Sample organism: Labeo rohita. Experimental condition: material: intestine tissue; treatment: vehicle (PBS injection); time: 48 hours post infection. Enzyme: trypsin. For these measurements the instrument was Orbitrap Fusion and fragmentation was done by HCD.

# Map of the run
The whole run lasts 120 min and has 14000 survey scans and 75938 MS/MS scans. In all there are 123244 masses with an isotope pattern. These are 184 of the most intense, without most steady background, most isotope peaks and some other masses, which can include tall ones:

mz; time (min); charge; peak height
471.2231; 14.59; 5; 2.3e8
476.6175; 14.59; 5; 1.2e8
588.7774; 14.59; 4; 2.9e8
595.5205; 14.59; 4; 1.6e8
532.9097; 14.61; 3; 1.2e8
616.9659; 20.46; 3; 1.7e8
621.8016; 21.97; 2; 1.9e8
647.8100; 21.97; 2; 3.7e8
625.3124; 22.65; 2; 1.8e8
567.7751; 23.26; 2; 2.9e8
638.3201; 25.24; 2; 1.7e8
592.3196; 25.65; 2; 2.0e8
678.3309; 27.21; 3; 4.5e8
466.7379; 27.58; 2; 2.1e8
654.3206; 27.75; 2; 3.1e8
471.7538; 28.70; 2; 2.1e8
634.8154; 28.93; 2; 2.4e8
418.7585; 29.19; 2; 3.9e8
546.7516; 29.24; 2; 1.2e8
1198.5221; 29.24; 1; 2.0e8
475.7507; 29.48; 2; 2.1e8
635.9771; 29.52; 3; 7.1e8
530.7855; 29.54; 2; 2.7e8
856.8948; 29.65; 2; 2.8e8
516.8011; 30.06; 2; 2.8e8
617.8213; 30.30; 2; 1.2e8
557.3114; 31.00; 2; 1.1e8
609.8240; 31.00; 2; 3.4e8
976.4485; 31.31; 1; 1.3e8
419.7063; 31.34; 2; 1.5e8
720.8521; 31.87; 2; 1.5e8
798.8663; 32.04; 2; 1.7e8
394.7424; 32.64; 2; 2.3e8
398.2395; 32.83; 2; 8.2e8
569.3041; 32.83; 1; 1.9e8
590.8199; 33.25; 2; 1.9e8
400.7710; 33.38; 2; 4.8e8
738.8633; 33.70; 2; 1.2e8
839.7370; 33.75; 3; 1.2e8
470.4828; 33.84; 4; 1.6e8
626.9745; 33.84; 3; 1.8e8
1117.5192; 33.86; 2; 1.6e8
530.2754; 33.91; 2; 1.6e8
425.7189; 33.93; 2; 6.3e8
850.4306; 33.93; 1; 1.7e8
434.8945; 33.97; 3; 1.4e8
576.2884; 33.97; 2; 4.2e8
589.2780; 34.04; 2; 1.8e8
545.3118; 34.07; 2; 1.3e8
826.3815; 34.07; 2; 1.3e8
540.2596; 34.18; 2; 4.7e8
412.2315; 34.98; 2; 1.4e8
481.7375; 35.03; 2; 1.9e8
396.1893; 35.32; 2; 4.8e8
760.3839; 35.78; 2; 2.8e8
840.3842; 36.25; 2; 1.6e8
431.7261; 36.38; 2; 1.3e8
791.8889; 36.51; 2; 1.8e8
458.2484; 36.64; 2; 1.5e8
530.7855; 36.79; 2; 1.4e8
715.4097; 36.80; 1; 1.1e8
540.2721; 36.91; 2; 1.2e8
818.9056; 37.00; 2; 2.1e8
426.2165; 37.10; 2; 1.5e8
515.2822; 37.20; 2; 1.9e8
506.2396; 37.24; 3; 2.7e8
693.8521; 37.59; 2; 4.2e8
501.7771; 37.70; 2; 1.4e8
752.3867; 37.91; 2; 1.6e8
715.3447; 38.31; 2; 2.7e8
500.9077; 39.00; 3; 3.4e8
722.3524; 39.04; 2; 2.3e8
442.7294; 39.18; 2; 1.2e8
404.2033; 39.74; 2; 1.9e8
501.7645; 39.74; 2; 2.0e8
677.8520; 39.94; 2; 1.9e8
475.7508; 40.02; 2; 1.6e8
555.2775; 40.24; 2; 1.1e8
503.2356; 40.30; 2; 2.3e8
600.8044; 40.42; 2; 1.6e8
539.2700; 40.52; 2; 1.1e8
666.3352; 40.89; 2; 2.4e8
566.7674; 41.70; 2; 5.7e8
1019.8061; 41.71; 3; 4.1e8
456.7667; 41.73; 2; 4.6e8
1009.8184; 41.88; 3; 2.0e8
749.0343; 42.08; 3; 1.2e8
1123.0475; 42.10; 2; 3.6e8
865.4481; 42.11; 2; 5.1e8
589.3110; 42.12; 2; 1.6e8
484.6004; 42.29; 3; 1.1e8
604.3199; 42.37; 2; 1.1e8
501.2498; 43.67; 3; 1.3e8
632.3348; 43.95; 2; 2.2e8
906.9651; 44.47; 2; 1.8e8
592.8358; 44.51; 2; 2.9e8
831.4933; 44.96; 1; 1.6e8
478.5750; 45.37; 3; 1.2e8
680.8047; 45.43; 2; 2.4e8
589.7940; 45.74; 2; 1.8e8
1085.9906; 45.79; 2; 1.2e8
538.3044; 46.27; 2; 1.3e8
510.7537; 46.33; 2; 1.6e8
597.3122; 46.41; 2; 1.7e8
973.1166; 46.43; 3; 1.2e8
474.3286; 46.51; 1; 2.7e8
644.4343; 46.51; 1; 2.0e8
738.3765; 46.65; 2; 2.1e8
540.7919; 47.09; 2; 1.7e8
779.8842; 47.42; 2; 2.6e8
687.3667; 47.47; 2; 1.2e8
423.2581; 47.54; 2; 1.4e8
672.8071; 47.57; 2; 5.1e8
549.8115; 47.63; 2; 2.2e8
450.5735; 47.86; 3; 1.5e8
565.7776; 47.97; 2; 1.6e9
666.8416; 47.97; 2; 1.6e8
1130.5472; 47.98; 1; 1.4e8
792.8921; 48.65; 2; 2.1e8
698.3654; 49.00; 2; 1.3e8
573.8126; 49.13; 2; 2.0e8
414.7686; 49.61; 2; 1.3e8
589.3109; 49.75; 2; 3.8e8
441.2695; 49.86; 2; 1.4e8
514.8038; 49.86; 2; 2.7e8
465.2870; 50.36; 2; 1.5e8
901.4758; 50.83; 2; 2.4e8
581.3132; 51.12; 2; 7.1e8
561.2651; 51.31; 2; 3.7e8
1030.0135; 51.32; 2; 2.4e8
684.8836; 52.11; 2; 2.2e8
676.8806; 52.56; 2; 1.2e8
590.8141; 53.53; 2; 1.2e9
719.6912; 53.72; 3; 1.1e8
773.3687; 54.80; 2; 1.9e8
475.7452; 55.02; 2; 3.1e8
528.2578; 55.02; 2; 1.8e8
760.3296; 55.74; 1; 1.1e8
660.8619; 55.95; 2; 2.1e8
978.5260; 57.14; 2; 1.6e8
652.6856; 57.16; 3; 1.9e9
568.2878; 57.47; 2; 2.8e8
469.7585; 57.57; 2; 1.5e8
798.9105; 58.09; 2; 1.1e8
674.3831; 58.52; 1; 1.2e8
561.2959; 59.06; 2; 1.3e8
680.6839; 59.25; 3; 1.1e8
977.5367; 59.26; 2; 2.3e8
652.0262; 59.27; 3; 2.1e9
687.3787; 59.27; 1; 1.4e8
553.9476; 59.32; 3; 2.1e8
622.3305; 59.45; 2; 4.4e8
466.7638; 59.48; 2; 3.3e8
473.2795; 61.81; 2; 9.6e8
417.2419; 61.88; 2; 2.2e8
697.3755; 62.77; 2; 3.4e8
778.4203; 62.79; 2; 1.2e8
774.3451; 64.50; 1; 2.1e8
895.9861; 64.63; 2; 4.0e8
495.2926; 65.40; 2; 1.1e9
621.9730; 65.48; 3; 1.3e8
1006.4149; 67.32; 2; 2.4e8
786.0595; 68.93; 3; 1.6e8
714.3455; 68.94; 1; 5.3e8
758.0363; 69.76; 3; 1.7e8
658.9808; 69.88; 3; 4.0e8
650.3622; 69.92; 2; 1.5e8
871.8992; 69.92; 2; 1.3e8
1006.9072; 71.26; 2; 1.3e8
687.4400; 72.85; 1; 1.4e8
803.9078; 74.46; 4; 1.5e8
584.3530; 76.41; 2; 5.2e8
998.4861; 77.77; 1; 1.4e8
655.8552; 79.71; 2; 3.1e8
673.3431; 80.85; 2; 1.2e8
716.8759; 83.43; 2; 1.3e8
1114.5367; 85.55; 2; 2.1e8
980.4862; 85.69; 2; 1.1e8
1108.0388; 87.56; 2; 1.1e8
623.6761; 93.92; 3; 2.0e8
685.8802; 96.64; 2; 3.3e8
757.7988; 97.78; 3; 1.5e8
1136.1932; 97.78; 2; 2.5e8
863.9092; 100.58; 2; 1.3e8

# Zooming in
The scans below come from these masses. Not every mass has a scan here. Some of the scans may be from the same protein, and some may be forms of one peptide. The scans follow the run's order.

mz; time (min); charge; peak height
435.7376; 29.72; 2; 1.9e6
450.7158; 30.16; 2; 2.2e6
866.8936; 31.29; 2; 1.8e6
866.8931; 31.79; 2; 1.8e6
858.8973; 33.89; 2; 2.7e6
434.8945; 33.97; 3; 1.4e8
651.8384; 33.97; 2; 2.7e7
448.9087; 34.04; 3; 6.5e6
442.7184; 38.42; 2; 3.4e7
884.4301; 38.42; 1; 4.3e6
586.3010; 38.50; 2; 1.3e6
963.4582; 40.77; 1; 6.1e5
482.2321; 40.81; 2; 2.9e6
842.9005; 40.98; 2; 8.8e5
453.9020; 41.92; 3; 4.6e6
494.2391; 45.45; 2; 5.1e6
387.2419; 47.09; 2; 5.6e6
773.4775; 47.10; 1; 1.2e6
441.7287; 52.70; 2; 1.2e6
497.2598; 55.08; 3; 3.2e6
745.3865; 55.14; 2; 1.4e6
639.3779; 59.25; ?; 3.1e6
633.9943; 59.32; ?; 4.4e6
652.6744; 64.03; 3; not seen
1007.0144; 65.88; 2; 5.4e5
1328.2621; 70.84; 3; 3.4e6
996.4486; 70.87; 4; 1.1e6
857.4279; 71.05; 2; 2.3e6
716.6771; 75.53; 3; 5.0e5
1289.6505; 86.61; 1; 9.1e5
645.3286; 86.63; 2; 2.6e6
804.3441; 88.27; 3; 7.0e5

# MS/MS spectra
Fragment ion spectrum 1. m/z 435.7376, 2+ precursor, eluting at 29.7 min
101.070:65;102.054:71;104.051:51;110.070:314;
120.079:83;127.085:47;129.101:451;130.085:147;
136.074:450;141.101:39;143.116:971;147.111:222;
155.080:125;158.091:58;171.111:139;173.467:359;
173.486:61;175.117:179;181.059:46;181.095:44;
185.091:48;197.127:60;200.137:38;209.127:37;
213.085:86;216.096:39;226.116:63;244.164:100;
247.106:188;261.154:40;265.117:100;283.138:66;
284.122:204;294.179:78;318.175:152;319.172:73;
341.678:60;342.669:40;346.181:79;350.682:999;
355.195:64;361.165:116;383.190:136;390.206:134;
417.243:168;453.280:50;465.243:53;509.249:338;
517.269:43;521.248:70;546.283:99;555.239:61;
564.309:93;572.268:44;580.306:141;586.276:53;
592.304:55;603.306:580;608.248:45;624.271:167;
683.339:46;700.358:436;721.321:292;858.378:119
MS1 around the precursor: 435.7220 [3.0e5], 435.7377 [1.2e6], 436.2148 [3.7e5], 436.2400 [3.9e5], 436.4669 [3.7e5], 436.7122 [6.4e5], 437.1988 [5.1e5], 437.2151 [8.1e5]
Candidates, best first:
- GLPGEVGNK: 0.99
Source protein: Phosphorylase b kinase regulatory subunit (ROHU_015029, A0A498NR97)
Ion assignments: imm. E = 102.054; PG-CO internal = 127.085; y1-H2O = 129.101; y1-NH3 = 130.085; a2 = 143.116; y1 = 147.111; PG internal = 155.080; b2 = 171.111; y4^2+ = 209.127; y2 = 261.154; PGE internal = 284.122; y3 = 318.175; y7-H2O^2+ = 341.678; y7^2+ = 350.682; PGEV internal = 383.190; y4 = 417.243; y5 = 546.283; y6-NH3 = 586.276; b7-H2O = 592.304; y6 = 603.306; y7 = 700.358

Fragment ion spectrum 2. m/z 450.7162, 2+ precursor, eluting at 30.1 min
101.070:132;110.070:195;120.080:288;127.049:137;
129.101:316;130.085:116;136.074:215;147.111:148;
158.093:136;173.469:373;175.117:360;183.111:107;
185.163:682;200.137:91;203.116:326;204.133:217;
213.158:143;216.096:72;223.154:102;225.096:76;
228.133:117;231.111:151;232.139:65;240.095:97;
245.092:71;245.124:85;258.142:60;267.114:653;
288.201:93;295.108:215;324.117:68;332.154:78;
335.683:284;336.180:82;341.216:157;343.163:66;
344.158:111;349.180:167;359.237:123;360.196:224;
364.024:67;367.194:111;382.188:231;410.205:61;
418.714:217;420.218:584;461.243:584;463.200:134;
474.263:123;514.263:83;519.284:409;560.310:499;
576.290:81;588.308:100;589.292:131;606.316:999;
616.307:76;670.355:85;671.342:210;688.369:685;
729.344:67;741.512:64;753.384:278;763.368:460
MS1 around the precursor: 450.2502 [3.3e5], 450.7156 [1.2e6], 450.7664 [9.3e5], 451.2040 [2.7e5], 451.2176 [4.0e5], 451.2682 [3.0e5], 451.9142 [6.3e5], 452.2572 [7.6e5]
Candidates, best first:
- M[+15.9949]FSVASSR: 0.99
Source protein: Phosphorylase b kinase regulatory subunit (ROHU_015029, A0A498NR97)
Ion assignments: imm. F = 120.080; y1-NH3 = 158.093; y1 = 175.117; b2-CH4SO = 231.111; y2-NH3 = 245.124; SVA internal = 258.142; a2 = 267.114; b2 = 295.108; y3-NH3 = 332.154; y3 = 349.180; precursor-CH4SO^2+ = 418.714; y4 = 420.218; b4-H2O = 463.200; y5 = 519.284; y6-H2O = 588.308; y6-NH3 = 589.292; y6 = 606.316; y7 = 753.384
Likely also present: LVQVTGAGR, charge 2, m/z 450.77; its peaks: b2 = 213.158; y2 = 232.139; b3 = 341.216; y4 = 360.196; y5 = 461.243; y6 = 560.310; y7 = 688.369

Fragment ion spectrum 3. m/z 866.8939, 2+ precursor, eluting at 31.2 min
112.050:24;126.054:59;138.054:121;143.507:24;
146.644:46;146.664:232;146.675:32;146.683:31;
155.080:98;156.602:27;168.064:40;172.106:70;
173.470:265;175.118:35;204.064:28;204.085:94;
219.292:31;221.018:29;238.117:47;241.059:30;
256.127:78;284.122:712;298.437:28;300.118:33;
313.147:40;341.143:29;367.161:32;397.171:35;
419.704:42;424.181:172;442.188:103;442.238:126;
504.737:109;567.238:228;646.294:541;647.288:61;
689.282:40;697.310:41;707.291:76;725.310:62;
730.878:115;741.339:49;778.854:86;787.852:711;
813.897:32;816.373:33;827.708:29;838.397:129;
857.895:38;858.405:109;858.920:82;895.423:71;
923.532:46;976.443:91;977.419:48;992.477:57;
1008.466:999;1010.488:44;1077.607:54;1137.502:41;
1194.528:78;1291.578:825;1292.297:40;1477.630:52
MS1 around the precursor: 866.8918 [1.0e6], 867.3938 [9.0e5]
Candidates, best first:
- GTPGEPGEP[+15.9949]GPP[+15.9949]GEP[+15.9949]GPR: 0.70
Source protein: Phosphorylase b kinase regulatory subunit (ROHU_015029, A0A498NR97), if the peptide is right
Ion assignments: PG internal = 155.080; y1 = 175.118; b3-H2O = 238.117; b3 = 256.127; PGE internal = 284.122; GEP[+15.9949] internal = 300.118; b4 = 313.147; GEPG internal = 341.143; PGEP[+15.9949] internal = 397.171; b5-H2O = 424.181; b5 = 442.188; y4 = 442.238; y10^2+ = 504.737; PGEPGE internal = 567.238; y13^2+ = 646.294; a8 = 697.310; b8-H2O = 707.291; b8 = 725.310; y7 = 741.339; y16-H2O^2+ = 778.854; y16^2+ = 787.852; y8 = 838.397; y9 = 895.423; y10 = 1008.466; y11 = 1137.502; y12 = 1194.528; y13 = 1291.578; y15 = 1477.630

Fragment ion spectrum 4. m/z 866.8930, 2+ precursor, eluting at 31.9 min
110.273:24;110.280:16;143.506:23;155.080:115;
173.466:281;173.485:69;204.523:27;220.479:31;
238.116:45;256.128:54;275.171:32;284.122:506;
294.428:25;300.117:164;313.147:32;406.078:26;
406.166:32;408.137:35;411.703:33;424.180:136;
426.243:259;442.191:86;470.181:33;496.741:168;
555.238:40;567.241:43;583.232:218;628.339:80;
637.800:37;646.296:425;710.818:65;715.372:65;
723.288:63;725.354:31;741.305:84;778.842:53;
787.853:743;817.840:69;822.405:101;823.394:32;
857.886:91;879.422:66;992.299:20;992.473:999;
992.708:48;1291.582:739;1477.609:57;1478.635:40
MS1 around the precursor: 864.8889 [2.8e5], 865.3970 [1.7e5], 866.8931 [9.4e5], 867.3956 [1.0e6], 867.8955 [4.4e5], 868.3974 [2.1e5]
Candidates, best first:
- GTPGEP[+15.9949]GEP[+15.9949]GPP[+15.9949]GEPGPR: 0.75
Source protein: Phosphorylase b kinase regulatory subunit (ROHU_015029, A0A498NR97), if the peptide is right
Ion assignments: PG internal = 155.080; b3-H2O = 238.116; b3 = 256.128; PGE internal = 284.122; GEP[+15.9949] internal = 300.117; b4 = 313.147; b5-H2O = 424.180; y4 = 426.243; b5 = 442.191; y10^2+ = 496.741; b6 = 555.238; P[+15.9949]GEP[+15.9949]GP internal = 567.241; PGEP[+15.9949]GE internal = 583.232; y13^2+ = 646.296; y14^2+ = 710.818; b8-H2O = 723.288; y7 = 725.354; b8 = 741.305; y16-H2O^2+ = 778.842; y16^2+ = 787.853; y8 = 822.405; precursor-H2O^2+ = 857.886; y9 = 879.422; y10 = 992.473; y13 = 1291.582

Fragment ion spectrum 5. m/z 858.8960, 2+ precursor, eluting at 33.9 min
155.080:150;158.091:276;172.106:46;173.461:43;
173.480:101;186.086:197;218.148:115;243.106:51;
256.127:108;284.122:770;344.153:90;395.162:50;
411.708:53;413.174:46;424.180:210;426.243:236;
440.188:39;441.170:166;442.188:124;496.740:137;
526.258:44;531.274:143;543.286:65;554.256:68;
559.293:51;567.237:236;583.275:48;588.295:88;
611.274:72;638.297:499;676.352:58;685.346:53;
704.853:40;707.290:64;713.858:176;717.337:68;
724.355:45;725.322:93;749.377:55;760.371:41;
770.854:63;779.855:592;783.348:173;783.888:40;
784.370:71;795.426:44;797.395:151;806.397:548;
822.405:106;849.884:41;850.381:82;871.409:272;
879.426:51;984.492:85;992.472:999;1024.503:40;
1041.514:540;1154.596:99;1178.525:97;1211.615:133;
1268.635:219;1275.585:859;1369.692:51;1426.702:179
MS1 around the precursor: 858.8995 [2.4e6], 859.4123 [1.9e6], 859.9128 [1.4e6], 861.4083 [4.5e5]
Candidates, best first:
- GTPGEPGEP[+15.9949]GPP[+15.9949]GEPGPR: 0.35
Source protein: Phosphorylase b kinase regulatory subunit (ROHU_015029, A0A498NR97), if the peptide is right
Ion assignments: PG internal = 155.080; y1-NH3 = 158.091; b3 = 256.127; PGE internal = 284.122; b5-H2O = 424.180; y4 = 426.243; b5 = 442.188; y10^2+ = 496.740; PGEPGE internal = 567.237; y13^2+ = 638.297; b8-H2O = 707.290; y16-H2O^2+ = 770.854; y16^2+ = 779.855; y8 = 822.405; precursor-H2O^2+ = 849.884; precursor-NH3^2+ = 850.381; y9 = 879.426; y10 = 992.472; y13 = 1275.585

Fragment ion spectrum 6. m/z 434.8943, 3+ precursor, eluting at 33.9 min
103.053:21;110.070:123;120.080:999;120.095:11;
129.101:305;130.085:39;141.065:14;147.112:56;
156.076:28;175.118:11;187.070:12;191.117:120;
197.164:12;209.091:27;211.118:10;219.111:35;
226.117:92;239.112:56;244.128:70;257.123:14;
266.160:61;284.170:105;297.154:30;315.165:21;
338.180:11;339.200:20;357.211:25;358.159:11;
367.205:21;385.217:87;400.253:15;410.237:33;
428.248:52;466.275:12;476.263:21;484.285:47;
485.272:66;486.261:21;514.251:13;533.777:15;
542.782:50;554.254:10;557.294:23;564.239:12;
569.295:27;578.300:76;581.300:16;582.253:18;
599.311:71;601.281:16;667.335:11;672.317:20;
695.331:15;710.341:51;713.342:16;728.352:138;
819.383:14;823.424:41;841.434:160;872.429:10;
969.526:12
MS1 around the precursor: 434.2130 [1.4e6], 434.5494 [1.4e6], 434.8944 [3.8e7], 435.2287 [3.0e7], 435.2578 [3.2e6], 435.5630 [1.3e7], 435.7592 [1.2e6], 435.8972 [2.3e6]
Candidates, best first:
- FADKLEDVTHK: 0.99
Source protein: Phosphorylase b kinase regulatory subunit (ROHU_015029, A0A498NR97)
Ion assignments: imm. H = 110.070; imm. F = 120.080; y1-H2O = 129.101; y1-NH3 = 130.085; y1 = 147.112; AD internal = 187.070; a2 = 191.117; TH-CO internal = 211.118; b2 = 219.111; TH internal = 239.112; DK internal = 244.128; y2-H2O = 266.160; y2 = 284.170; ADK internal = 315.165; VTH internal = 338.180; DKL internal = 357.211; LED internal = 358.159; y3-H2O = 367.205; y3 = 385.217; ADKL internal = 428.248; y4-H2O = 466.275; y8-H2O^2+ = 476.263; y4 = 484.285; y8^2+ = 485.272; y9-H2O^2+ = 533.777; y9^2+ = 542.782; y10-H2O^2+ = 569.295; y10^2+ = 578.300; y5-H2O = 581.300; y5 = 599.311; y6-H2O = 710.341; y6 = 728.352; b7 = 819.383; y7-H2O = 823.424; y7 = 841.434; y8 = 969.526

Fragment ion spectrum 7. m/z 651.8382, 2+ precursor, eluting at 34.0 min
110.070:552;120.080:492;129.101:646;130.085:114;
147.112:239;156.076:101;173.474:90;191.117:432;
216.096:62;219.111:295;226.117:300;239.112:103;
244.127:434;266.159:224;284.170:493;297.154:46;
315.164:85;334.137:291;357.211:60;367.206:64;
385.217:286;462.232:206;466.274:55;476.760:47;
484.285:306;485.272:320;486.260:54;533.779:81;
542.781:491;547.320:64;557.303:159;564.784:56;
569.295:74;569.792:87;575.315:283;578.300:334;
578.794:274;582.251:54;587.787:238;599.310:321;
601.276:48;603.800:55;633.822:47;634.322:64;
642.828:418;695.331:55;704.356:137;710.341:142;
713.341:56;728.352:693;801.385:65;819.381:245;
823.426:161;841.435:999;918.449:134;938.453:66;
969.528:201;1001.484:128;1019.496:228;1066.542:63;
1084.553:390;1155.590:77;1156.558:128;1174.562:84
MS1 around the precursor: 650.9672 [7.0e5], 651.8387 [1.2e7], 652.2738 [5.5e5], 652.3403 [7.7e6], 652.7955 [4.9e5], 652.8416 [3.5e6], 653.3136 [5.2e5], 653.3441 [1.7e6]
The same neutral mass as scan 6, at another charge and at about the same time. Shared peaks include that scan's y4, y5, y6, y7, y8, y8^2+, y9^2+ and y10^2+.
Candidates, best first:
- FADKLEDVTHK: 0.99
Source protein: Phosphorylase b kinase regulatory subunit (ROHU_015029, A0A498NR97)
Ion assignments: imm. H = 110.070; imm. F = 120.080; y1-H2O = 129.101; y1-NH3 = 130.085; y1 = 147.112; a2 = 191.117; b2 = 219.111; TH internal = 239.112; DK internal = 244.127; y2-H2O = 266.159; y2 = 284.170; ADK internal = 315.164; b3 = 334.137; DKL internal = 357.211; y3-H2O = 367.206; y3 = 385.217; b4 = 462.232; y4-H2O = 466.274; y8-NH3^2+ = 476.760; y4 = 484.285; y8^2+ = 485.272; y9-H2O^2+ = 533.779; y9^2+ = 542.781; a5 = 547.320; b5-H2O = 557.303; y10-H2O^2+ = 569.295; y10-NH3^2+ = 569.792; b5 = 575.315; y10^2+ = 578.300; y5 = 599.310; precursor-H2O^2+ = 642.828; b6 = 704.356; y6-H2O = 710.341; y6 = 728.352; b7 = 819.381; y7-H2O = 823.426; y7 = 841.435; b8 = 918.449; y8 = 969.528; b9-H2O = 1001.484; b9 = 1019.496; y9-H2O = 1066.542; y9 = 1084.553; y10 = 1155.590; b10 = 1156.558

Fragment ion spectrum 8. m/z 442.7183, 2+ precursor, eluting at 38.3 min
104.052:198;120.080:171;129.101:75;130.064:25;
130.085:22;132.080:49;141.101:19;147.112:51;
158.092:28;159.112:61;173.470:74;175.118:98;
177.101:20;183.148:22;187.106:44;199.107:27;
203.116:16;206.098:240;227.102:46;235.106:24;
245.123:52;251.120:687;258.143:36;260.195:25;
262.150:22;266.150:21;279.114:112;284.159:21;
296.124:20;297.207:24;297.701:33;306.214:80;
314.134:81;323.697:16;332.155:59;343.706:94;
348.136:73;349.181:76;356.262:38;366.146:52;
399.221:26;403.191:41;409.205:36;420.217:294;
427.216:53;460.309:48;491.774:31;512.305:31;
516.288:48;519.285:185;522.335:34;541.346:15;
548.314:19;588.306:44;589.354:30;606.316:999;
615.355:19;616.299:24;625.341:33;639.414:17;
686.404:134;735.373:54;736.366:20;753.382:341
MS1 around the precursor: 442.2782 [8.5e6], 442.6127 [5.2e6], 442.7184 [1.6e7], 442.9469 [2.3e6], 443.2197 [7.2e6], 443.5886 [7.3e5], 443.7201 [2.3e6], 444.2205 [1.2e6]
Compared with scan 2, the neutral mass is about 16.00 Da lighter. The peaks in common include scan 2's y1, y3, y4, y5, y6 and y7. Moved by the same mass: that scan's b2 to 279.114.
Candidates, best first:
- MFSVASSR: 0.99
Source protein: Phosphorylase b kinase regulatory subunit (ROHU_015029, A0A498NR97)
Ion assignments: imm. M = 104.052; imm. F = 120.080; y1-NH3 = 158.092; SV-CO internal = 159.112; y1 = 175.118; SV internal = 187.106; FS internal = 235.106; y2-NH3 = 245.123; a2 = 251.120; SVA internal = 258.143; y2 = 262.150; b2 = 279.114; y3-NH3 = 332.155; b3-H2O = 348.136; y3 = 349.181; b3 = 366.146; y4-NH3 = 403.191; y4 = 420.217; y5 = 519.285; y6-H2O = 588.306; y6 = 606.316; y7-H2O = 735.373; y7 = 753.382
Likely also present: KKVPSVPESLLK, charge 3, m/z 442.28; its peaks: y1 = 147.112; y2 = 260.195; b3 = 356.262; y4 = 460.309; y5 = 589.354; b6 = 639.414; y6 = 686.404

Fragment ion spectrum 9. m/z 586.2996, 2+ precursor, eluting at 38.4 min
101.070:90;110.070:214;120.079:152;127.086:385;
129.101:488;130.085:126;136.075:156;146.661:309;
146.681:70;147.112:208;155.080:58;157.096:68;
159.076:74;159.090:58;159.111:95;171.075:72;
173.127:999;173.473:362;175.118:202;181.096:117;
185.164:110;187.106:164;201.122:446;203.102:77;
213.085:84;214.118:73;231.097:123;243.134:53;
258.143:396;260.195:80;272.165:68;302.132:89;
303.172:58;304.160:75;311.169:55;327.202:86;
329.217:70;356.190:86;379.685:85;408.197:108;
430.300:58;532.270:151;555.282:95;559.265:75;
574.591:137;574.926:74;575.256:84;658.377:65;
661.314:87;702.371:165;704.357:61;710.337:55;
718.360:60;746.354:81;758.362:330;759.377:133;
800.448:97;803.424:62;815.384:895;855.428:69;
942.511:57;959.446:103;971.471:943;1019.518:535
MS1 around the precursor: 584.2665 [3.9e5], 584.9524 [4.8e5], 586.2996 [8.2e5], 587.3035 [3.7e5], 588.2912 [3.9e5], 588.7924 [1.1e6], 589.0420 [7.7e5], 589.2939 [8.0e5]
Candidates, best first:
- TVGVGPEVEER: 0.99
Source protein: Dedicator of cytokinesis 7-like isoform X2 (ROHU_036726, A0A498MTS2)
Ion assignments: GP-CO internal = 127.086; VG-CO internal = 129.101; GP internal = 155.080; VG internal = 157.096; a2 = 173.127; y1 = 175.118; b2 = 201.122; GVG internal = 214.118; b3 = 258.143; y2 = 304.160; GVGP internal = 311.169; y6^2+ = 379.685; y7^2+ = 408.197; y4 = 532.270; y5 = 661.314; y6 = 758.362; y7 = 815.384; y9 = 971.471

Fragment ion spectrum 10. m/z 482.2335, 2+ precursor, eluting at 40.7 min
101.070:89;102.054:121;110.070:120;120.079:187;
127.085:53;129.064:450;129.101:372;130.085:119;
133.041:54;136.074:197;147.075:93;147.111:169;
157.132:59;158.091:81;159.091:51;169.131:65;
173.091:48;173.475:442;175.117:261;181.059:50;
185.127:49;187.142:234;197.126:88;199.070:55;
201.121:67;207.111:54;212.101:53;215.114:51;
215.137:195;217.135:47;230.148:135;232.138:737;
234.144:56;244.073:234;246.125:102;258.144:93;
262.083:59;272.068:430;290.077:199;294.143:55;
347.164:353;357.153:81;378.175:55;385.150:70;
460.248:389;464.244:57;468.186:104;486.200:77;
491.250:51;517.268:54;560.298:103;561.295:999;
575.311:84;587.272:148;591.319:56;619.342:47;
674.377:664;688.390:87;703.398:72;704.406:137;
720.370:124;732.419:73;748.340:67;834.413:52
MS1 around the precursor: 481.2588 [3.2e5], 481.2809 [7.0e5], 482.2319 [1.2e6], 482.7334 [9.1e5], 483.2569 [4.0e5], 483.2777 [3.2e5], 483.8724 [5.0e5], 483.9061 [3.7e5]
Candidates, best first:
- EC[+57.0215]LTLDGR: 0.99
Source protein: Erythroid membrane-associated protein (H4Q32_000707, A0ABQ8LLX4)
Ion assignments: a1 = 102.054; imm. C(cam) = 133.041; y1-NH3 = 158.091; y1 = 175.117; LT-CO internal = 187.142; LT-H2O internal = 197.126; y2-NH3 = 215.114; LT internal = 215.137; y2 = 232.138; a2 = 262.083; b2-H2O = 272.068; b2 = 290.077; y3 = 347.164; b3-H2O = 385.150; y4 = 460.248; b4-H2O = 486.200; y5 = 561.295; y6 = 674.377; y7 = 834.413

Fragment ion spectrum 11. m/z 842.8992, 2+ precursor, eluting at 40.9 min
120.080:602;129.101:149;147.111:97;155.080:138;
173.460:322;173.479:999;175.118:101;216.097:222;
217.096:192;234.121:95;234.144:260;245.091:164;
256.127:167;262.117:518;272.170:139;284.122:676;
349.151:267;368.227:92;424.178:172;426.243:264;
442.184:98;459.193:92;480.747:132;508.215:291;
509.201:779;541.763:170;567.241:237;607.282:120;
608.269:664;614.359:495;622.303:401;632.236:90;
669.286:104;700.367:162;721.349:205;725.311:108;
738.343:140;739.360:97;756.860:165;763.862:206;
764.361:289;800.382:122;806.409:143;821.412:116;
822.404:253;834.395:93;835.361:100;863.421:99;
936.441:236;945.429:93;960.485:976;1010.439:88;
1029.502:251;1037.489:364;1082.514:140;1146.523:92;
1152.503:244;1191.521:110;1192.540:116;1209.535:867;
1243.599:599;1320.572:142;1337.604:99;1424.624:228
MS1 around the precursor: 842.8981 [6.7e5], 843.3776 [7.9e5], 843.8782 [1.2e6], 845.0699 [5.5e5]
Candidates, best first:
- GTPGEPGEPGPPGEPGPR: 0.99
Source protein: Phosphorylase b kinase regulatory subunit (ROHU_015029, A0A498NR97)
Ion assignments: y1 = 175.118; b3 = 256.127; y2 = 272.170; PGE internal = 284.122; b5-H2O = 424.178; y4 = 426.243; y10^2+ = 480.747; PGEPGE internal = 567.241; y13^2+ = 622.303; b8 = 725.311; y16^2+ = 763.862; y16^2+ M+1 = 764.361; y8 = 806.409; y10 = 960.485; y13 = 1243.599

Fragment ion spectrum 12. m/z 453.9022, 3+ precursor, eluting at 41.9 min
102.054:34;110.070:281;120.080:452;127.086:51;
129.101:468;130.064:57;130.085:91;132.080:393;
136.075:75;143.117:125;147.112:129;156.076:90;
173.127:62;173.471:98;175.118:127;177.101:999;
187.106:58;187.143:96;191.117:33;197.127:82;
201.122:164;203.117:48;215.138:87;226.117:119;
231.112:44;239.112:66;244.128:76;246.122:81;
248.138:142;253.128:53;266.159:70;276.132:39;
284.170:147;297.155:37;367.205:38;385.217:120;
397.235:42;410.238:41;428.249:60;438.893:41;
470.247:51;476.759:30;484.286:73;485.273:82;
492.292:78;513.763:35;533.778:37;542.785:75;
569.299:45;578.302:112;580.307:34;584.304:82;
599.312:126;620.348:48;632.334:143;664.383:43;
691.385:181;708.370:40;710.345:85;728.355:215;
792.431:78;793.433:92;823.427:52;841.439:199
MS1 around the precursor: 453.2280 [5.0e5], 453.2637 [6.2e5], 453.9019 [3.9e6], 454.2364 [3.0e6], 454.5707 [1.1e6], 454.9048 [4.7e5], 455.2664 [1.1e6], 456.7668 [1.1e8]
Relative to scan 7, the neutral mass is about 57.02 Da heavier. Shared peaks include that scan's y3, y4, y5, y6, y7, y8^2+, y9^2+ and y10^2+. Shifted by that mass: that scan's b2 to 276.132, b5 to 632.334.
Candidates, best first:
- [+57.0215]-FADKLEDVTHK: 0.90
Source protein: Phosphorylase b kinase regulatory subunit (ROHU_015029, A0A498NR97)
Ion assignments: imm. E = 102.054; imm. H = 110.070; imm. F = 120.080; y1-H2O = 129.101; y1-NH3 = 130.085; y1 = 147.112; VT-CO internal = 173.127; a1 = 177.101; VT internal = 201.122; TH internal = 239.112; DK internal = 244.128; a2 = 248.138; y2-H2O = 266.159; b2 = 276.132; y2 = 284.170; y3-H2O = 367.205; y3 = 385.217; ADKL internal = 428.249; y8-NH3^2+ = 476.759; y4 = 484.286; y8^2+ = 485.273; y9-H2O^2+ = 533.778; y9^2+ = 542.785; y10-H2O^2+ = 569.299; y10^2+ = 578.302; y5 = 599.312; b5 = 632.334; y6-H2O = 710.345; y6 = 728.355; y7-H2O = 823.427; y7 = 841.439

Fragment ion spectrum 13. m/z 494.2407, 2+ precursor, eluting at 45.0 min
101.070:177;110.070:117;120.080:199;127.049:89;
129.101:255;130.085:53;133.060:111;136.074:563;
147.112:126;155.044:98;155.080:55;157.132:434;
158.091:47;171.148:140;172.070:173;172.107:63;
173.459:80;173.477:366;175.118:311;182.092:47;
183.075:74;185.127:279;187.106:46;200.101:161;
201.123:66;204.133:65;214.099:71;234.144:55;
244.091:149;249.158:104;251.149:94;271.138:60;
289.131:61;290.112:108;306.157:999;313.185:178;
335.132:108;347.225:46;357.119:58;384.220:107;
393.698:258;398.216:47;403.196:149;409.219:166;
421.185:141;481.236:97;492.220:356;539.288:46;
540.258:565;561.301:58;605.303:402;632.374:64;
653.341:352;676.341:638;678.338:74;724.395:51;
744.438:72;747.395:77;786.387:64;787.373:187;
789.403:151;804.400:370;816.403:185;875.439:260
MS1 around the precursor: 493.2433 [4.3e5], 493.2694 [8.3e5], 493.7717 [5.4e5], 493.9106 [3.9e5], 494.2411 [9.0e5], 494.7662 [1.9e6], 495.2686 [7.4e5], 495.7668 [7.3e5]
Candidates, best first:
- GNYIMYAR: 0.99
Source protein: Disintegrin and metalloproteinase domain-containing protein 10 (ROHU_034145, A0A498LCA1)
Ion assignments: imm. Y = 136.074; b2-NH3 = 155.044; y1-NH3 = 158.091; b2 = 172.070; y1 = 175.118; b3 = 335.132; y3 = 409.219; y4 = 540.258; y5 = 653.341; y6 = 816.403
Likely also present: LAQALADMR, charge 2, m/z 494.77; its peaks: b2 = 185.127; y2 = 306.157; b3 = 313.185; b4 = 384.220; y3 = 421.185; y4 = 492.220; y5 = 605.303; y6 = 676.341; y7 = 804.400; y8 = 875.439

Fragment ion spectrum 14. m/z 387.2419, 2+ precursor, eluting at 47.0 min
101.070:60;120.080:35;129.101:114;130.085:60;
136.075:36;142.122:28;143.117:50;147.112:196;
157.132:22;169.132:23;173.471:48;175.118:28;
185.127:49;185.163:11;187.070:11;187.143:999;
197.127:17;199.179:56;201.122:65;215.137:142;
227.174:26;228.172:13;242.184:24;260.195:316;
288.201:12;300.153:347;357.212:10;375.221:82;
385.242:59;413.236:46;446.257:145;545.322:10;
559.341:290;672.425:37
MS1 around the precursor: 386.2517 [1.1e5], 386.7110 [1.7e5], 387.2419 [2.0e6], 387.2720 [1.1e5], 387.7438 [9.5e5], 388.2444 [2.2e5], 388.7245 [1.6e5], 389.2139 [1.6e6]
Candidates, best first:
- TLIADIK: 0.99
Source protein: Erythroid membrane-associated protein (H4Q32_000707, A0ABQ8LLX4)
Ion assignments: y1-H2O = 129.101; y1-NH3 = 130.085; y1 = 147.112; IA-CO internal = 157.132; IA internal = 185.127; AD internal = 187.070; a2 = 187.143; b2-H2O = 197.127; LI-CO internal = 199.179; b2 = 215.137; LI internal = 227.174; y2-H2O = 242.184; y2 = 260.195; IAD internal = 300.153; y3-H2O = 357.212; y3 = 375.221; LIAD internal = 413.236; y4 = 446.257; y5 = 559.341; y6 = 672.425

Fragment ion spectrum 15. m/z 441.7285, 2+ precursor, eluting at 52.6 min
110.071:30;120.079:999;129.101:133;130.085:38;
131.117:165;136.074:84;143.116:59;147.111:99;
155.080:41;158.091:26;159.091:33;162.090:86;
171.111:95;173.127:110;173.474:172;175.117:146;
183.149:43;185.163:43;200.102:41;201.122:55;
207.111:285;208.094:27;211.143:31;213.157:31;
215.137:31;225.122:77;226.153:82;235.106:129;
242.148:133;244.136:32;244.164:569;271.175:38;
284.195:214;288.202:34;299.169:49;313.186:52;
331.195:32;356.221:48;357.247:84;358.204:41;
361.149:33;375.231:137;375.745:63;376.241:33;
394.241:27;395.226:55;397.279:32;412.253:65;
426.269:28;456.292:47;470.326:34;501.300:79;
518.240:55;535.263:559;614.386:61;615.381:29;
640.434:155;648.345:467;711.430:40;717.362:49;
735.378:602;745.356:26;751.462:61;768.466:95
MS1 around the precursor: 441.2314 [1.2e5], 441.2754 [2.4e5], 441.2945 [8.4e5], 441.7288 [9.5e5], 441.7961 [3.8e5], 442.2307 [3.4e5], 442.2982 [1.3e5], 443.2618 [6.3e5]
Candidates, best first:
- FSIC[+57.0215]SIR: 0.99
Source protein: Disintegrin and metalloproteinase domain-containing protein 10 (ROHU_034145, A0A498LCA1)
Ion assignments: imm. F = 120.079; y1-NH3 = 158.091; SI-CO internal = 173.127; y1 = 175.117; SI internal = 201.122; a2 = 207.111; b2 = 235.106; y2-NH3 = 271.175; y2 = 288.202; y3-NH3 = 358.204; SIC[+57.0215] internal = 361.149; y3 = 375.231; y4-NH3 = 518.240; y4 = 535.263; y5 = 648.345; y6-H2O = 717.362; y6 = 735.378

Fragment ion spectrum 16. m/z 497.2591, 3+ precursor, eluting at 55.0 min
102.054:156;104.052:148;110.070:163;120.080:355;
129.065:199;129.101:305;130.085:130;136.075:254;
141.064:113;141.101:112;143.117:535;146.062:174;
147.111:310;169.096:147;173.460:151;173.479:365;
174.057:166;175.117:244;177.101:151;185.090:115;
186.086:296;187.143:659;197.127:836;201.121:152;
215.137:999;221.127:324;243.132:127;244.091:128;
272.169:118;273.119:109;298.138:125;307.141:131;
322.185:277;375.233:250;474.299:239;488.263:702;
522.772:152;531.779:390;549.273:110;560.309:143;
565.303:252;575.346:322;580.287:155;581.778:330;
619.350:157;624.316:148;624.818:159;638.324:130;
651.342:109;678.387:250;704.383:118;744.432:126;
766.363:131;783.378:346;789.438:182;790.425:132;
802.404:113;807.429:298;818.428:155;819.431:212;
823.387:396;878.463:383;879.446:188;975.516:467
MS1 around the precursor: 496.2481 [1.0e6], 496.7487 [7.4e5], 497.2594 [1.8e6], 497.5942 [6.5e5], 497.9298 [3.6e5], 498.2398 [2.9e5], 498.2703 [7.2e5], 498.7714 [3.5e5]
Candidates, best first:
- EIANSPAELFRN[+0.9840]K: 0.98
Source protein: Phosphorylase b kinase regulatory subunit (ROHU_015029, A0A498NR97)
Ion assignments: a1 = 102.054; imm. F = 120.080; y1-H2O = 129.101; y1-NH3 = 130.085; y1 = 147.111; a2 = 215.137; b2 = 243.132; ANS internal = 273.119; PAE internal = 298.138; y8^2+ = 488.263; y9-H2O^2+ = 522.772; y9^2+ = 531.779; y4 = 565.303; y10-NH3^2+ = 580.287; y11^2+ = 624.316; y11^2+ M+1 = 624.818; y5 = 678.387; y6 = 807.429; y7 = 878.463; y8 = 975.516

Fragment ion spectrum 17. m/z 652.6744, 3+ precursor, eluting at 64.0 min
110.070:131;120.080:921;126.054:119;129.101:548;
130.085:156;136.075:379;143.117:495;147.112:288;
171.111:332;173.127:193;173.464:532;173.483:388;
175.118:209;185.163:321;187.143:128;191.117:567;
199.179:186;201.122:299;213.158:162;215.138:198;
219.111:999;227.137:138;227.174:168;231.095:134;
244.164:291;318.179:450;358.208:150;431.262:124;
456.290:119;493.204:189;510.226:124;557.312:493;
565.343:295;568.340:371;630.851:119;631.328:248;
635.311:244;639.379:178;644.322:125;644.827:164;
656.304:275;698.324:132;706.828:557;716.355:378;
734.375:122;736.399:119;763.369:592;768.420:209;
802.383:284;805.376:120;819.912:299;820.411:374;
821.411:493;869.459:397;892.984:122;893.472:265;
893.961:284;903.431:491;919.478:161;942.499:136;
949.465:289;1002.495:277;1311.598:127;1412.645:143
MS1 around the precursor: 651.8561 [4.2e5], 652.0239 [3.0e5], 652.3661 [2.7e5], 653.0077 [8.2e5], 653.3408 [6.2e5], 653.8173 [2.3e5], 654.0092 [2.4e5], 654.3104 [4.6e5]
Candidates, best first:
- FAVIITDGHVTGNPC[+57.0215]GGIK: 0.99
Source protein: Phosphorylase b kinase regulatory subunit (ROHU_015029, A0A498NR97)
Ion assignments: imm. H = 110.070; imm. F = 120.080; y1-H2O = 129.101; y1-NH3 = 130.085; AV-CO internal = 143.117; y1 = 147.112; AV internal = 171.111; VT-CO internal = 173.127; VI-CO internal = 185.163; IT-CO internal = 187.143; a2 = 191.117; II-CO internal = 199.179; VT internal = 201.122; VI internal = 213.158; IT internal = 215.138; b2 = 219.111; II internal = 227.174; b3 = 318.179; b4 = 431.262; y13^2+ = 656.304; y14^2+ = 706.828; y15^2+ = 763.369; y8 = 802.383; y16^2+ = 819.912; y16^2+ M+1 = 820.411; y9 = 903.431; y10 = 1002.495; y13 = 1311.598; y14 = 1412.645

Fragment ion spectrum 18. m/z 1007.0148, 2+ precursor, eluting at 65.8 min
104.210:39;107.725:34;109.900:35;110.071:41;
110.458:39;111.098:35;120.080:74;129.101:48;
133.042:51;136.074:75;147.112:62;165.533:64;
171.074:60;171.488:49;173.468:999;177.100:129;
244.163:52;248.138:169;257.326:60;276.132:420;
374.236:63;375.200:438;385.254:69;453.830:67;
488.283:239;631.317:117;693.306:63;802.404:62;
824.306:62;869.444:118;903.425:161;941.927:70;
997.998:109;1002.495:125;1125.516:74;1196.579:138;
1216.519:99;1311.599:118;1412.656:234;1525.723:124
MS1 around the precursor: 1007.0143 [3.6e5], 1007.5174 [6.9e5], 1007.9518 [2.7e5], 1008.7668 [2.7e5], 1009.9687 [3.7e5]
Against scan 17, this peptide measures about 57.01 Da heavier. Recurring here: scan 17's y1, y9, y10, y13 and y14. Shifted by that mass: scan 17's b2 to 276.132, b3 to 375.200, b4 to 488.283.
Candidates, best first:
- [+57.0215]-FAVIITDGHVTGNPC[+57.0215]GGIK: 0.75
Source protein: Phosphorylase b kinase regulatory subunit (ROHU_015029, A0A498NR97), if the peptide is right
Ion assignments: imm. H = 110.071; imm. F = 120.080; y1-H2O = 129.101; imm. C(cam) = 133.042; y1 = 147.112; a1 = 177.100; a2 = 248.138; b2 = 276.132; y4 = 374.236; b3 = 375.200; b4 = 488.283; y6 = 631.317; y17^2+ = 869.444; y9 = 903.425; precursor-H2O^2+ = 997.998; y10 = 1002.495; y12 = 1196.579; y13 = 1311.599; y14 = 1412.656; y15 = 1525.723

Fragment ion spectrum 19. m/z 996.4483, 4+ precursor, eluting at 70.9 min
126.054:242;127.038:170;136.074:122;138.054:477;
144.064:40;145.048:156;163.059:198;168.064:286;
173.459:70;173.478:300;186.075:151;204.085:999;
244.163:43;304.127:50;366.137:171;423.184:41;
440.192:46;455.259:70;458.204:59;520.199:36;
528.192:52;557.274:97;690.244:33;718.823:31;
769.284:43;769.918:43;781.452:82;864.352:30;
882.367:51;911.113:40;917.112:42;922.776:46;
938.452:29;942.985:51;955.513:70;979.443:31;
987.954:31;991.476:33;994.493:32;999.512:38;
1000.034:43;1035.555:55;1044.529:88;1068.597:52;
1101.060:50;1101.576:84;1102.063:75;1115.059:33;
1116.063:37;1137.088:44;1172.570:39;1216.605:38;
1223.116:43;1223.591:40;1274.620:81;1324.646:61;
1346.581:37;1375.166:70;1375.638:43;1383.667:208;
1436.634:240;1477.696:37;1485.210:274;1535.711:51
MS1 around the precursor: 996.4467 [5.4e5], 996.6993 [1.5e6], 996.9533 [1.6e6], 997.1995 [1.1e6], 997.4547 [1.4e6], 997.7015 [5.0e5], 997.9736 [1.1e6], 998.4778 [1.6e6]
Candidates, best first:
- GTYTDC[+57.0215]AITN[+1216.4229]MTQQLLSSPTKPNPK: 0.90
Source protein: Phosphorylase b kinase regulatory subunit (ROHU_015029, A0A498NR97)
Ion assignments: imm. Y = 136.074; HexNAc fragment = 138.054; HexNAc fragment = 144.064; HexNAc-2H2O = 168.064; HexNAc-H2O = 186.075; HexNAc = 204.085; y2 = 244.163; b3-H2O = 304.127; HexHexNAc = 366.137; b4 = 423.184; y4 = 455.259; b5-H2O = 520.199; Hex2HexNAc = 528.192; b7 = 769.284; y14^2+ = 769.918; y7 = 781.452; b8-H2O = 864.352; b8 = 882.367; Y0^3+ = 922.776; y17^2+ = 942.985; y9 = 955.513; y10 = 1068.597; y20^2+ = 1115.059; y21^2+ = 1172.570; y22^2+ = 1223.116; Y0^2+ = 1383.667; Y1^2+ = 1485.210

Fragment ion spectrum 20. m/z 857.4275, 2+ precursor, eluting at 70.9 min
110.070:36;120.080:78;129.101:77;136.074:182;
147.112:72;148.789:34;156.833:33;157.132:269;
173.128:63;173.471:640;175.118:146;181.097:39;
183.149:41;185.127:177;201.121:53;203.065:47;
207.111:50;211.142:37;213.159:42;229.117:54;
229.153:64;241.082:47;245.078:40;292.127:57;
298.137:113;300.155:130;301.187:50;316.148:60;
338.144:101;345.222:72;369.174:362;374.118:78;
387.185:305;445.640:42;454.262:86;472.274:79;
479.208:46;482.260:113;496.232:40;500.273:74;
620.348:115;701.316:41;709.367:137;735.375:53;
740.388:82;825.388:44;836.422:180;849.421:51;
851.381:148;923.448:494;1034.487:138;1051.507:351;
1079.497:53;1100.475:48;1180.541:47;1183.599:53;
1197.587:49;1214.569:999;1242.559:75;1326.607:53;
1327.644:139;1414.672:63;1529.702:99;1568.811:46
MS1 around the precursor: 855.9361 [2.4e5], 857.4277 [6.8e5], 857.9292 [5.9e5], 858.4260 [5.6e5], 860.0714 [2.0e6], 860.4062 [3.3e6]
Candidates, best first:
- AIDSIYQSTDFQGIR: 0.99
Source protein: Disintegrin and metalloproteinase domain-containing protein 10 (ROHU_034145, A0A498LCA1)
Ion assignments: imm. F = 120.080; imm. Y = 136.074; a2 = 157.132; SI-CO internal = 173.128; y1 = 175.118; b2 = 185.127; SI internal = 201.121; DS internal = 203.065; ID internal = 229.117; YQ internal = 292.127; IDS-H2O internal = 298.137; b3 = 300.155; IDS internal = 316.148; y3 = 345.222; b4-H2O = 369.174; b4 = 387.185; a5 = 472.274; DSIY internal = 479.208; b5-H2O = 482.260; b5 = 500.273; y5 = 620.348; y6 = 735.375; y7 = 836.422; y8 = 923.448; y9-NH3 = 1034.487; y9 = 1051.507; y10 = 1214.569; y11 = 1327.644; y12 = 1414.672; y13 = 1529.702

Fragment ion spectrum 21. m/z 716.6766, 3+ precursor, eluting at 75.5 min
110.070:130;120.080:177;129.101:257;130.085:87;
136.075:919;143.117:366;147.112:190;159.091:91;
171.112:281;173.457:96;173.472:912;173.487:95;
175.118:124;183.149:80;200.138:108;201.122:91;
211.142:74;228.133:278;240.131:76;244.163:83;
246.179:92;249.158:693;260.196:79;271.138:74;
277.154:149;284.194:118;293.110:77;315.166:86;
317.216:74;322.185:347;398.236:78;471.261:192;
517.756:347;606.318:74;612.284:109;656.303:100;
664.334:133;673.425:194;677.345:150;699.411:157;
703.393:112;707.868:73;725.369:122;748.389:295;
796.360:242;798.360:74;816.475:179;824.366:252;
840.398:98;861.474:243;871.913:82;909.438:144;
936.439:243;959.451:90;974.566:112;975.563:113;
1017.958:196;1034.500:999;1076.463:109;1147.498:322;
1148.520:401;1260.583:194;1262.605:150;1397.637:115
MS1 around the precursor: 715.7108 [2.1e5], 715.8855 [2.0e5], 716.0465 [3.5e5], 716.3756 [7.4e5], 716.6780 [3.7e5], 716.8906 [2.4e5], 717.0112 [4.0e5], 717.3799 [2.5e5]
Candidates, best first:
- IYETMLHLAYQEC[+57.0215]YSVK: 0.99
Source protein: Phosphorylase b kinase regulatory subunit (ROHU_015029, A0A498NR97)
Ion assignments: imm. H = 110.070; y1-H2O = 129.101; y1-NH3 = 130.085; imm. Y = 136.075; y1 = 147.112; y2 = 246.179; a2 = 249.158; b2 = 277.154; y5 = 656.303; y14^2+ = 871.913; y15^2+ = 936.439; y16^2+ = 1017.958; y8 = 1076.463; y9 = 1147.498; y10 = 1260.583; y11 = 1397.637
Likely also present: AVLNPLC[+57.0215]QVDFR, charge 2, m/z 716.38; its peaks: b2 = 171.112; y1 = 175.118; b3 = 284.194; y2 = 322.185; b4 = 398.236; y5 = 664.334; y6 = 824.366; y8 = 1034.500

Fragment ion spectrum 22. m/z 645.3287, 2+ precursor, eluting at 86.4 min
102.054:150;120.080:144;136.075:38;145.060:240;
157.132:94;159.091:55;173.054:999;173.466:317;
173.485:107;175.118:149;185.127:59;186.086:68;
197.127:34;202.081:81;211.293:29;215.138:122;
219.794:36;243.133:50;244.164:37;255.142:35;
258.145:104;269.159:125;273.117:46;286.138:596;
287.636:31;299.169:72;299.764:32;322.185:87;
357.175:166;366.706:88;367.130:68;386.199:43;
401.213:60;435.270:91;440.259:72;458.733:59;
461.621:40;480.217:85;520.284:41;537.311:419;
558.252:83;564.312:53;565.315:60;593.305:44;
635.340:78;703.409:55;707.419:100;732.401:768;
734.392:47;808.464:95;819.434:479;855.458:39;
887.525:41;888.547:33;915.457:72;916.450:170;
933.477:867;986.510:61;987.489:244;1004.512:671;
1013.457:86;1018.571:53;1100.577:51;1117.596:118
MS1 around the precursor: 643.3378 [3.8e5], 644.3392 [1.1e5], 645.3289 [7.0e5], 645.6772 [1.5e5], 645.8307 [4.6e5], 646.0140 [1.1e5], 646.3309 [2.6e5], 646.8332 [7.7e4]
Candidates, best first:
- [+43.0058]-EIANSPAELFR: 0.90
Source protein: Phosphorylase b kinase regulatory subunit (ROHU_015029, A0A498NR97)
Ion assignments: imm. E = 102.054; imm. F = 120.080; a1 = 145.060; IA-CO internal = 157.132; b1 = 173.054; y1 = 175.118; IA internal = 185.127; AN internal = 186.086; NS internal = 202.081; EL-CO internal = 215.138; EL internal = 243.133; a2 = 258.145; ANS internal = 273.117; b2 = 286.138; IAN internal = 299.169; y2 = 322.185; b3 = 357.175; y6^2+ = 366.706; IANS internal = 386.199; y7-H2O^2+ = 401.213; y3 = 435.270; y8-NH3^2+ = 458.733; b5 = 558.252; y4 = 564.312; y6 = 732.401; y7 = 819.434; y8-H2O = 915.457; y8-NH3 = 916.450; y8 = 933.477; y9-H2O = 986.510; y9-NH3 = 987.489; y9 = 1004.512; y10-NH3 = 1100.577; y10 = 1117.596

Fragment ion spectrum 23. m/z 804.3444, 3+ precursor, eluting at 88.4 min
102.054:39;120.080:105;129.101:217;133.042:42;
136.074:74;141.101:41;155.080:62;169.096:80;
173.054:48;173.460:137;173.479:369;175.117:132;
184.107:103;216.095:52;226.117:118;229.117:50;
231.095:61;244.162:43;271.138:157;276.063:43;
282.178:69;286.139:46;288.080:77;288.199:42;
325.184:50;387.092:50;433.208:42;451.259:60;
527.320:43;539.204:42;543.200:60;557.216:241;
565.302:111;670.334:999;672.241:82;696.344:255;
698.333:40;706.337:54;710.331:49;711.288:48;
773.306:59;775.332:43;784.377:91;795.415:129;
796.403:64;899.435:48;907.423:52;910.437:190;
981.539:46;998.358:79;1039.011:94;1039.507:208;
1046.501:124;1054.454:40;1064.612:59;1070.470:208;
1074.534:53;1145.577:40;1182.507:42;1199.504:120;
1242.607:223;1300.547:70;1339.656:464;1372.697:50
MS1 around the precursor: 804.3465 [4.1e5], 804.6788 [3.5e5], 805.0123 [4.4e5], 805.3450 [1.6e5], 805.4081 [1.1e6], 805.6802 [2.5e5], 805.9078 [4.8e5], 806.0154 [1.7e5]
Candidates, best first:
- DGDPGTEGDPGLTEC[+57.0215]DVMNYIR: 0.99
Source protein: Phosphorylase b kinase regulatory subunit (ROHU_015029, A0A498NR97)
Ion assignments: imm. E = 102.054; imm. C(cam) = 133.042; imm. Y = 136.074; b2 = 173.054; y1 = 175.117; b3 = 288.080; y2 = 288.199; y3 = 451.259; b6 = 543.200; PGTEGD internal = 557.216; y4 = 565.302; b7 = 672.241; y5 = 696.344; y6 = 795.415; y7 = 910.437; b11 = 998.358; y8 = 1070.470; y9 = 1199.504; y10 = 1300.547

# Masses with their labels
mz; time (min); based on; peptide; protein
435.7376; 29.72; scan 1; GLPGEVGNK; Phosphorylase b kinase regulatory subunit (A0A498NR97)
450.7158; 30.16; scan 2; M[+15.9949]FSVASSR; Phosphorylase b kinase regulatory subunit (A0A498NR97)
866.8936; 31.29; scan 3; GTPGEPGEP[+15.9949]GPP[+15.9949]GEP[+15.9949]GPR (uncertain); Phosphorylase b kinase regulatory subunit (A0A498NR97), if the peptide is right
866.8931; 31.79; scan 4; GTPGEP[+15.9949]GEP[+15.9949]GPP[+15.9949]GEPGPR (uncertain); Phosphorylase b kinase regulatory subunit (A0A498NR97), if the peptide is right
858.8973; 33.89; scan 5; GTPGEPGEP[+15.9949]GPP[+15.9949]GEPGPR (only a guess); Phosphorylase b kinase regulatory subunit (A0A498NR97), if the peptide is right
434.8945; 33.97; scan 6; FADKLEDVTHK; Phosphorylase b kinase regulatory subunit (A0A498NR97)
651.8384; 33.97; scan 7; FADKLEDVTHK; Phosphorylase b kinase regulatory subunit (A0A498NR97)
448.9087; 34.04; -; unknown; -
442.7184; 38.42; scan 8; MFSVASSR; Phosphorylase b kinase regulatory subunit (A0A498NR97)
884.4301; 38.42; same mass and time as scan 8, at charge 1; MFSVASSR; Phosphorylase b kinase regulatory subunit (A0A498NR97)
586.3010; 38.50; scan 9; TVGVGPEVEER; Dedicator of cytokinesis 7-like isoform X2 (A0A498MTS2)
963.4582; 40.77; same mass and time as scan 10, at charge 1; EC[+57.0215]LTLDGR; Erythroid membrane-associated protein (A0ABQ8LLX4)
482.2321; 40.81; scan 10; EC[+57.0215]LTLDGR; Erythroid membrane-associated protein (A0ABQ8LLX4)
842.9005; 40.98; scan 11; GTPGEPGEPGPPGEPGPR; Phosphorylase b kinase regulatory subunit (A0A498NR97)
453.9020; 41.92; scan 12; [+57.0215]-FADKLEDVTHK; Phosphorylase b kinase regulatory subunit (A0A498NR97)
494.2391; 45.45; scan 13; GNYIMYAR; Disintegrin and metalloproteinase domain-containing protein 10 (A0A498LCA1)
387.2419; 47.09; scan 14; TLIADIK; Erythroid membrane-associated protein (A0ABQ8LLX4)
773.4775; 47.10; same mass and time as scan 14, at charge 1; TLIADIK; Erythroid membrane-associated protein (A0ABQ8LLX4)
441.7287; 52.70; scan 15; FSIC[+57.0215]SIR; Disintegrin and metalloproteinase domain-containing protein 10 (A0A498LCA1)
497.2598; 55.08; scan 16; EIANSPAELFRN[+0.9840]K; Phosphorylase b kinase regulatory subunit (A0A498NR97)
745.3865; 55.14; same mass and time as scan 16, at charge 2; EIANSPAELFRN[+0.9840]K; Phosphorylase b kinase regulatory subunit (A0A498NR97)
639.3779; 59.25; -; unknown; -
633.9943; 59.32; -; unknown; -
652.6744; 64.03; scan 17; FAVIITDGHVTGNPC[+57.0215]GGIK; Phosphorylase b kinase regulatory subunit (A0A498NR97)
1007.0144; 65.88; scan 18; [+57.0215]-FAVIITDGHVTGNPC[+57.0215]GGIK (uncertain); Phosphorylase b kinase regulatory subunit (A0A498NR97), if the peptide is right
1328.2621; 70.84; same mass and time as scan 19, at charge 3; GTYTDC[+57.0215]AITN[+1216.4229]MTQQLLSSPTKPNPK; Phosphorylase b kinase regulatory subunit (A0A498NR97)
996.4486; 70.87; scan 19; GTYTDC[+57.0215]AITN[+1216.4229]MTQQLLSSPTKPNPK; Phosphorylase b kinase regulatory subunit (A0A498NR97)
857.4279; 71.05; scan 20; AIDSIYQSTDFQGIR; Disintegrin and metalloproteinase domain-containing protein 10 (A0A498LCA1)
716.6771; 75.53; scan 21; IYETMLHLAYQEC[+57.0215]YSVK; Phosphorylase b kinase regulatory subunit (A0A498NR97)
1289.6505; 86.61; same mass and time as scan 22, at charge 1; [+43.0058]-EIANSPAELFR; Phosphorylase b kinase regulatory subunit (A0A498NR97)
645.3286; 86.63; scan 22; [+43.0058]-EIANSPAELFR; Phosphorylase b kinase regulatory subunit (A0A498NR97)
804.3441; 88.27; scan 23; DGDPGTEGDPGLTEC[+57.0215]DVMNYIR; Phosphorylase b kinase regulatory subunit (A0A498NR97)

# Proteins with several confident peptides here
- Scans 1, 2, 6, 7, 8, 11, 12, 16, 17, 19, 21, 22 and 23: 10 peptides of Phosphorylase b kinase regulatory subunit (ROHU_015029, A0A498NR97). These scans cover residues 47-57, 100-124, 128-146, 159-166, 175-187, 208-224, 428-436, 526-543 and 552-573 of its 1995 residues. Scans 3, 4, 5 and 18 may belong here too.
- Scans 10 and 14: 2 peptides of Erythroid membrane-associated protein (H4Q32_000707, A0ABQ8LLX4). These scans cover residues 4-10 and 21-28 of its 90 residues.
- Scans 13, 15 and 20: 3 peptides of Disintegrin and metalloproteinase domain-containing protein 10 (ROHU_034145, A0A498LCA1). These scans cover residues 246-260, 407-414 and 426-432 of its 675 residues.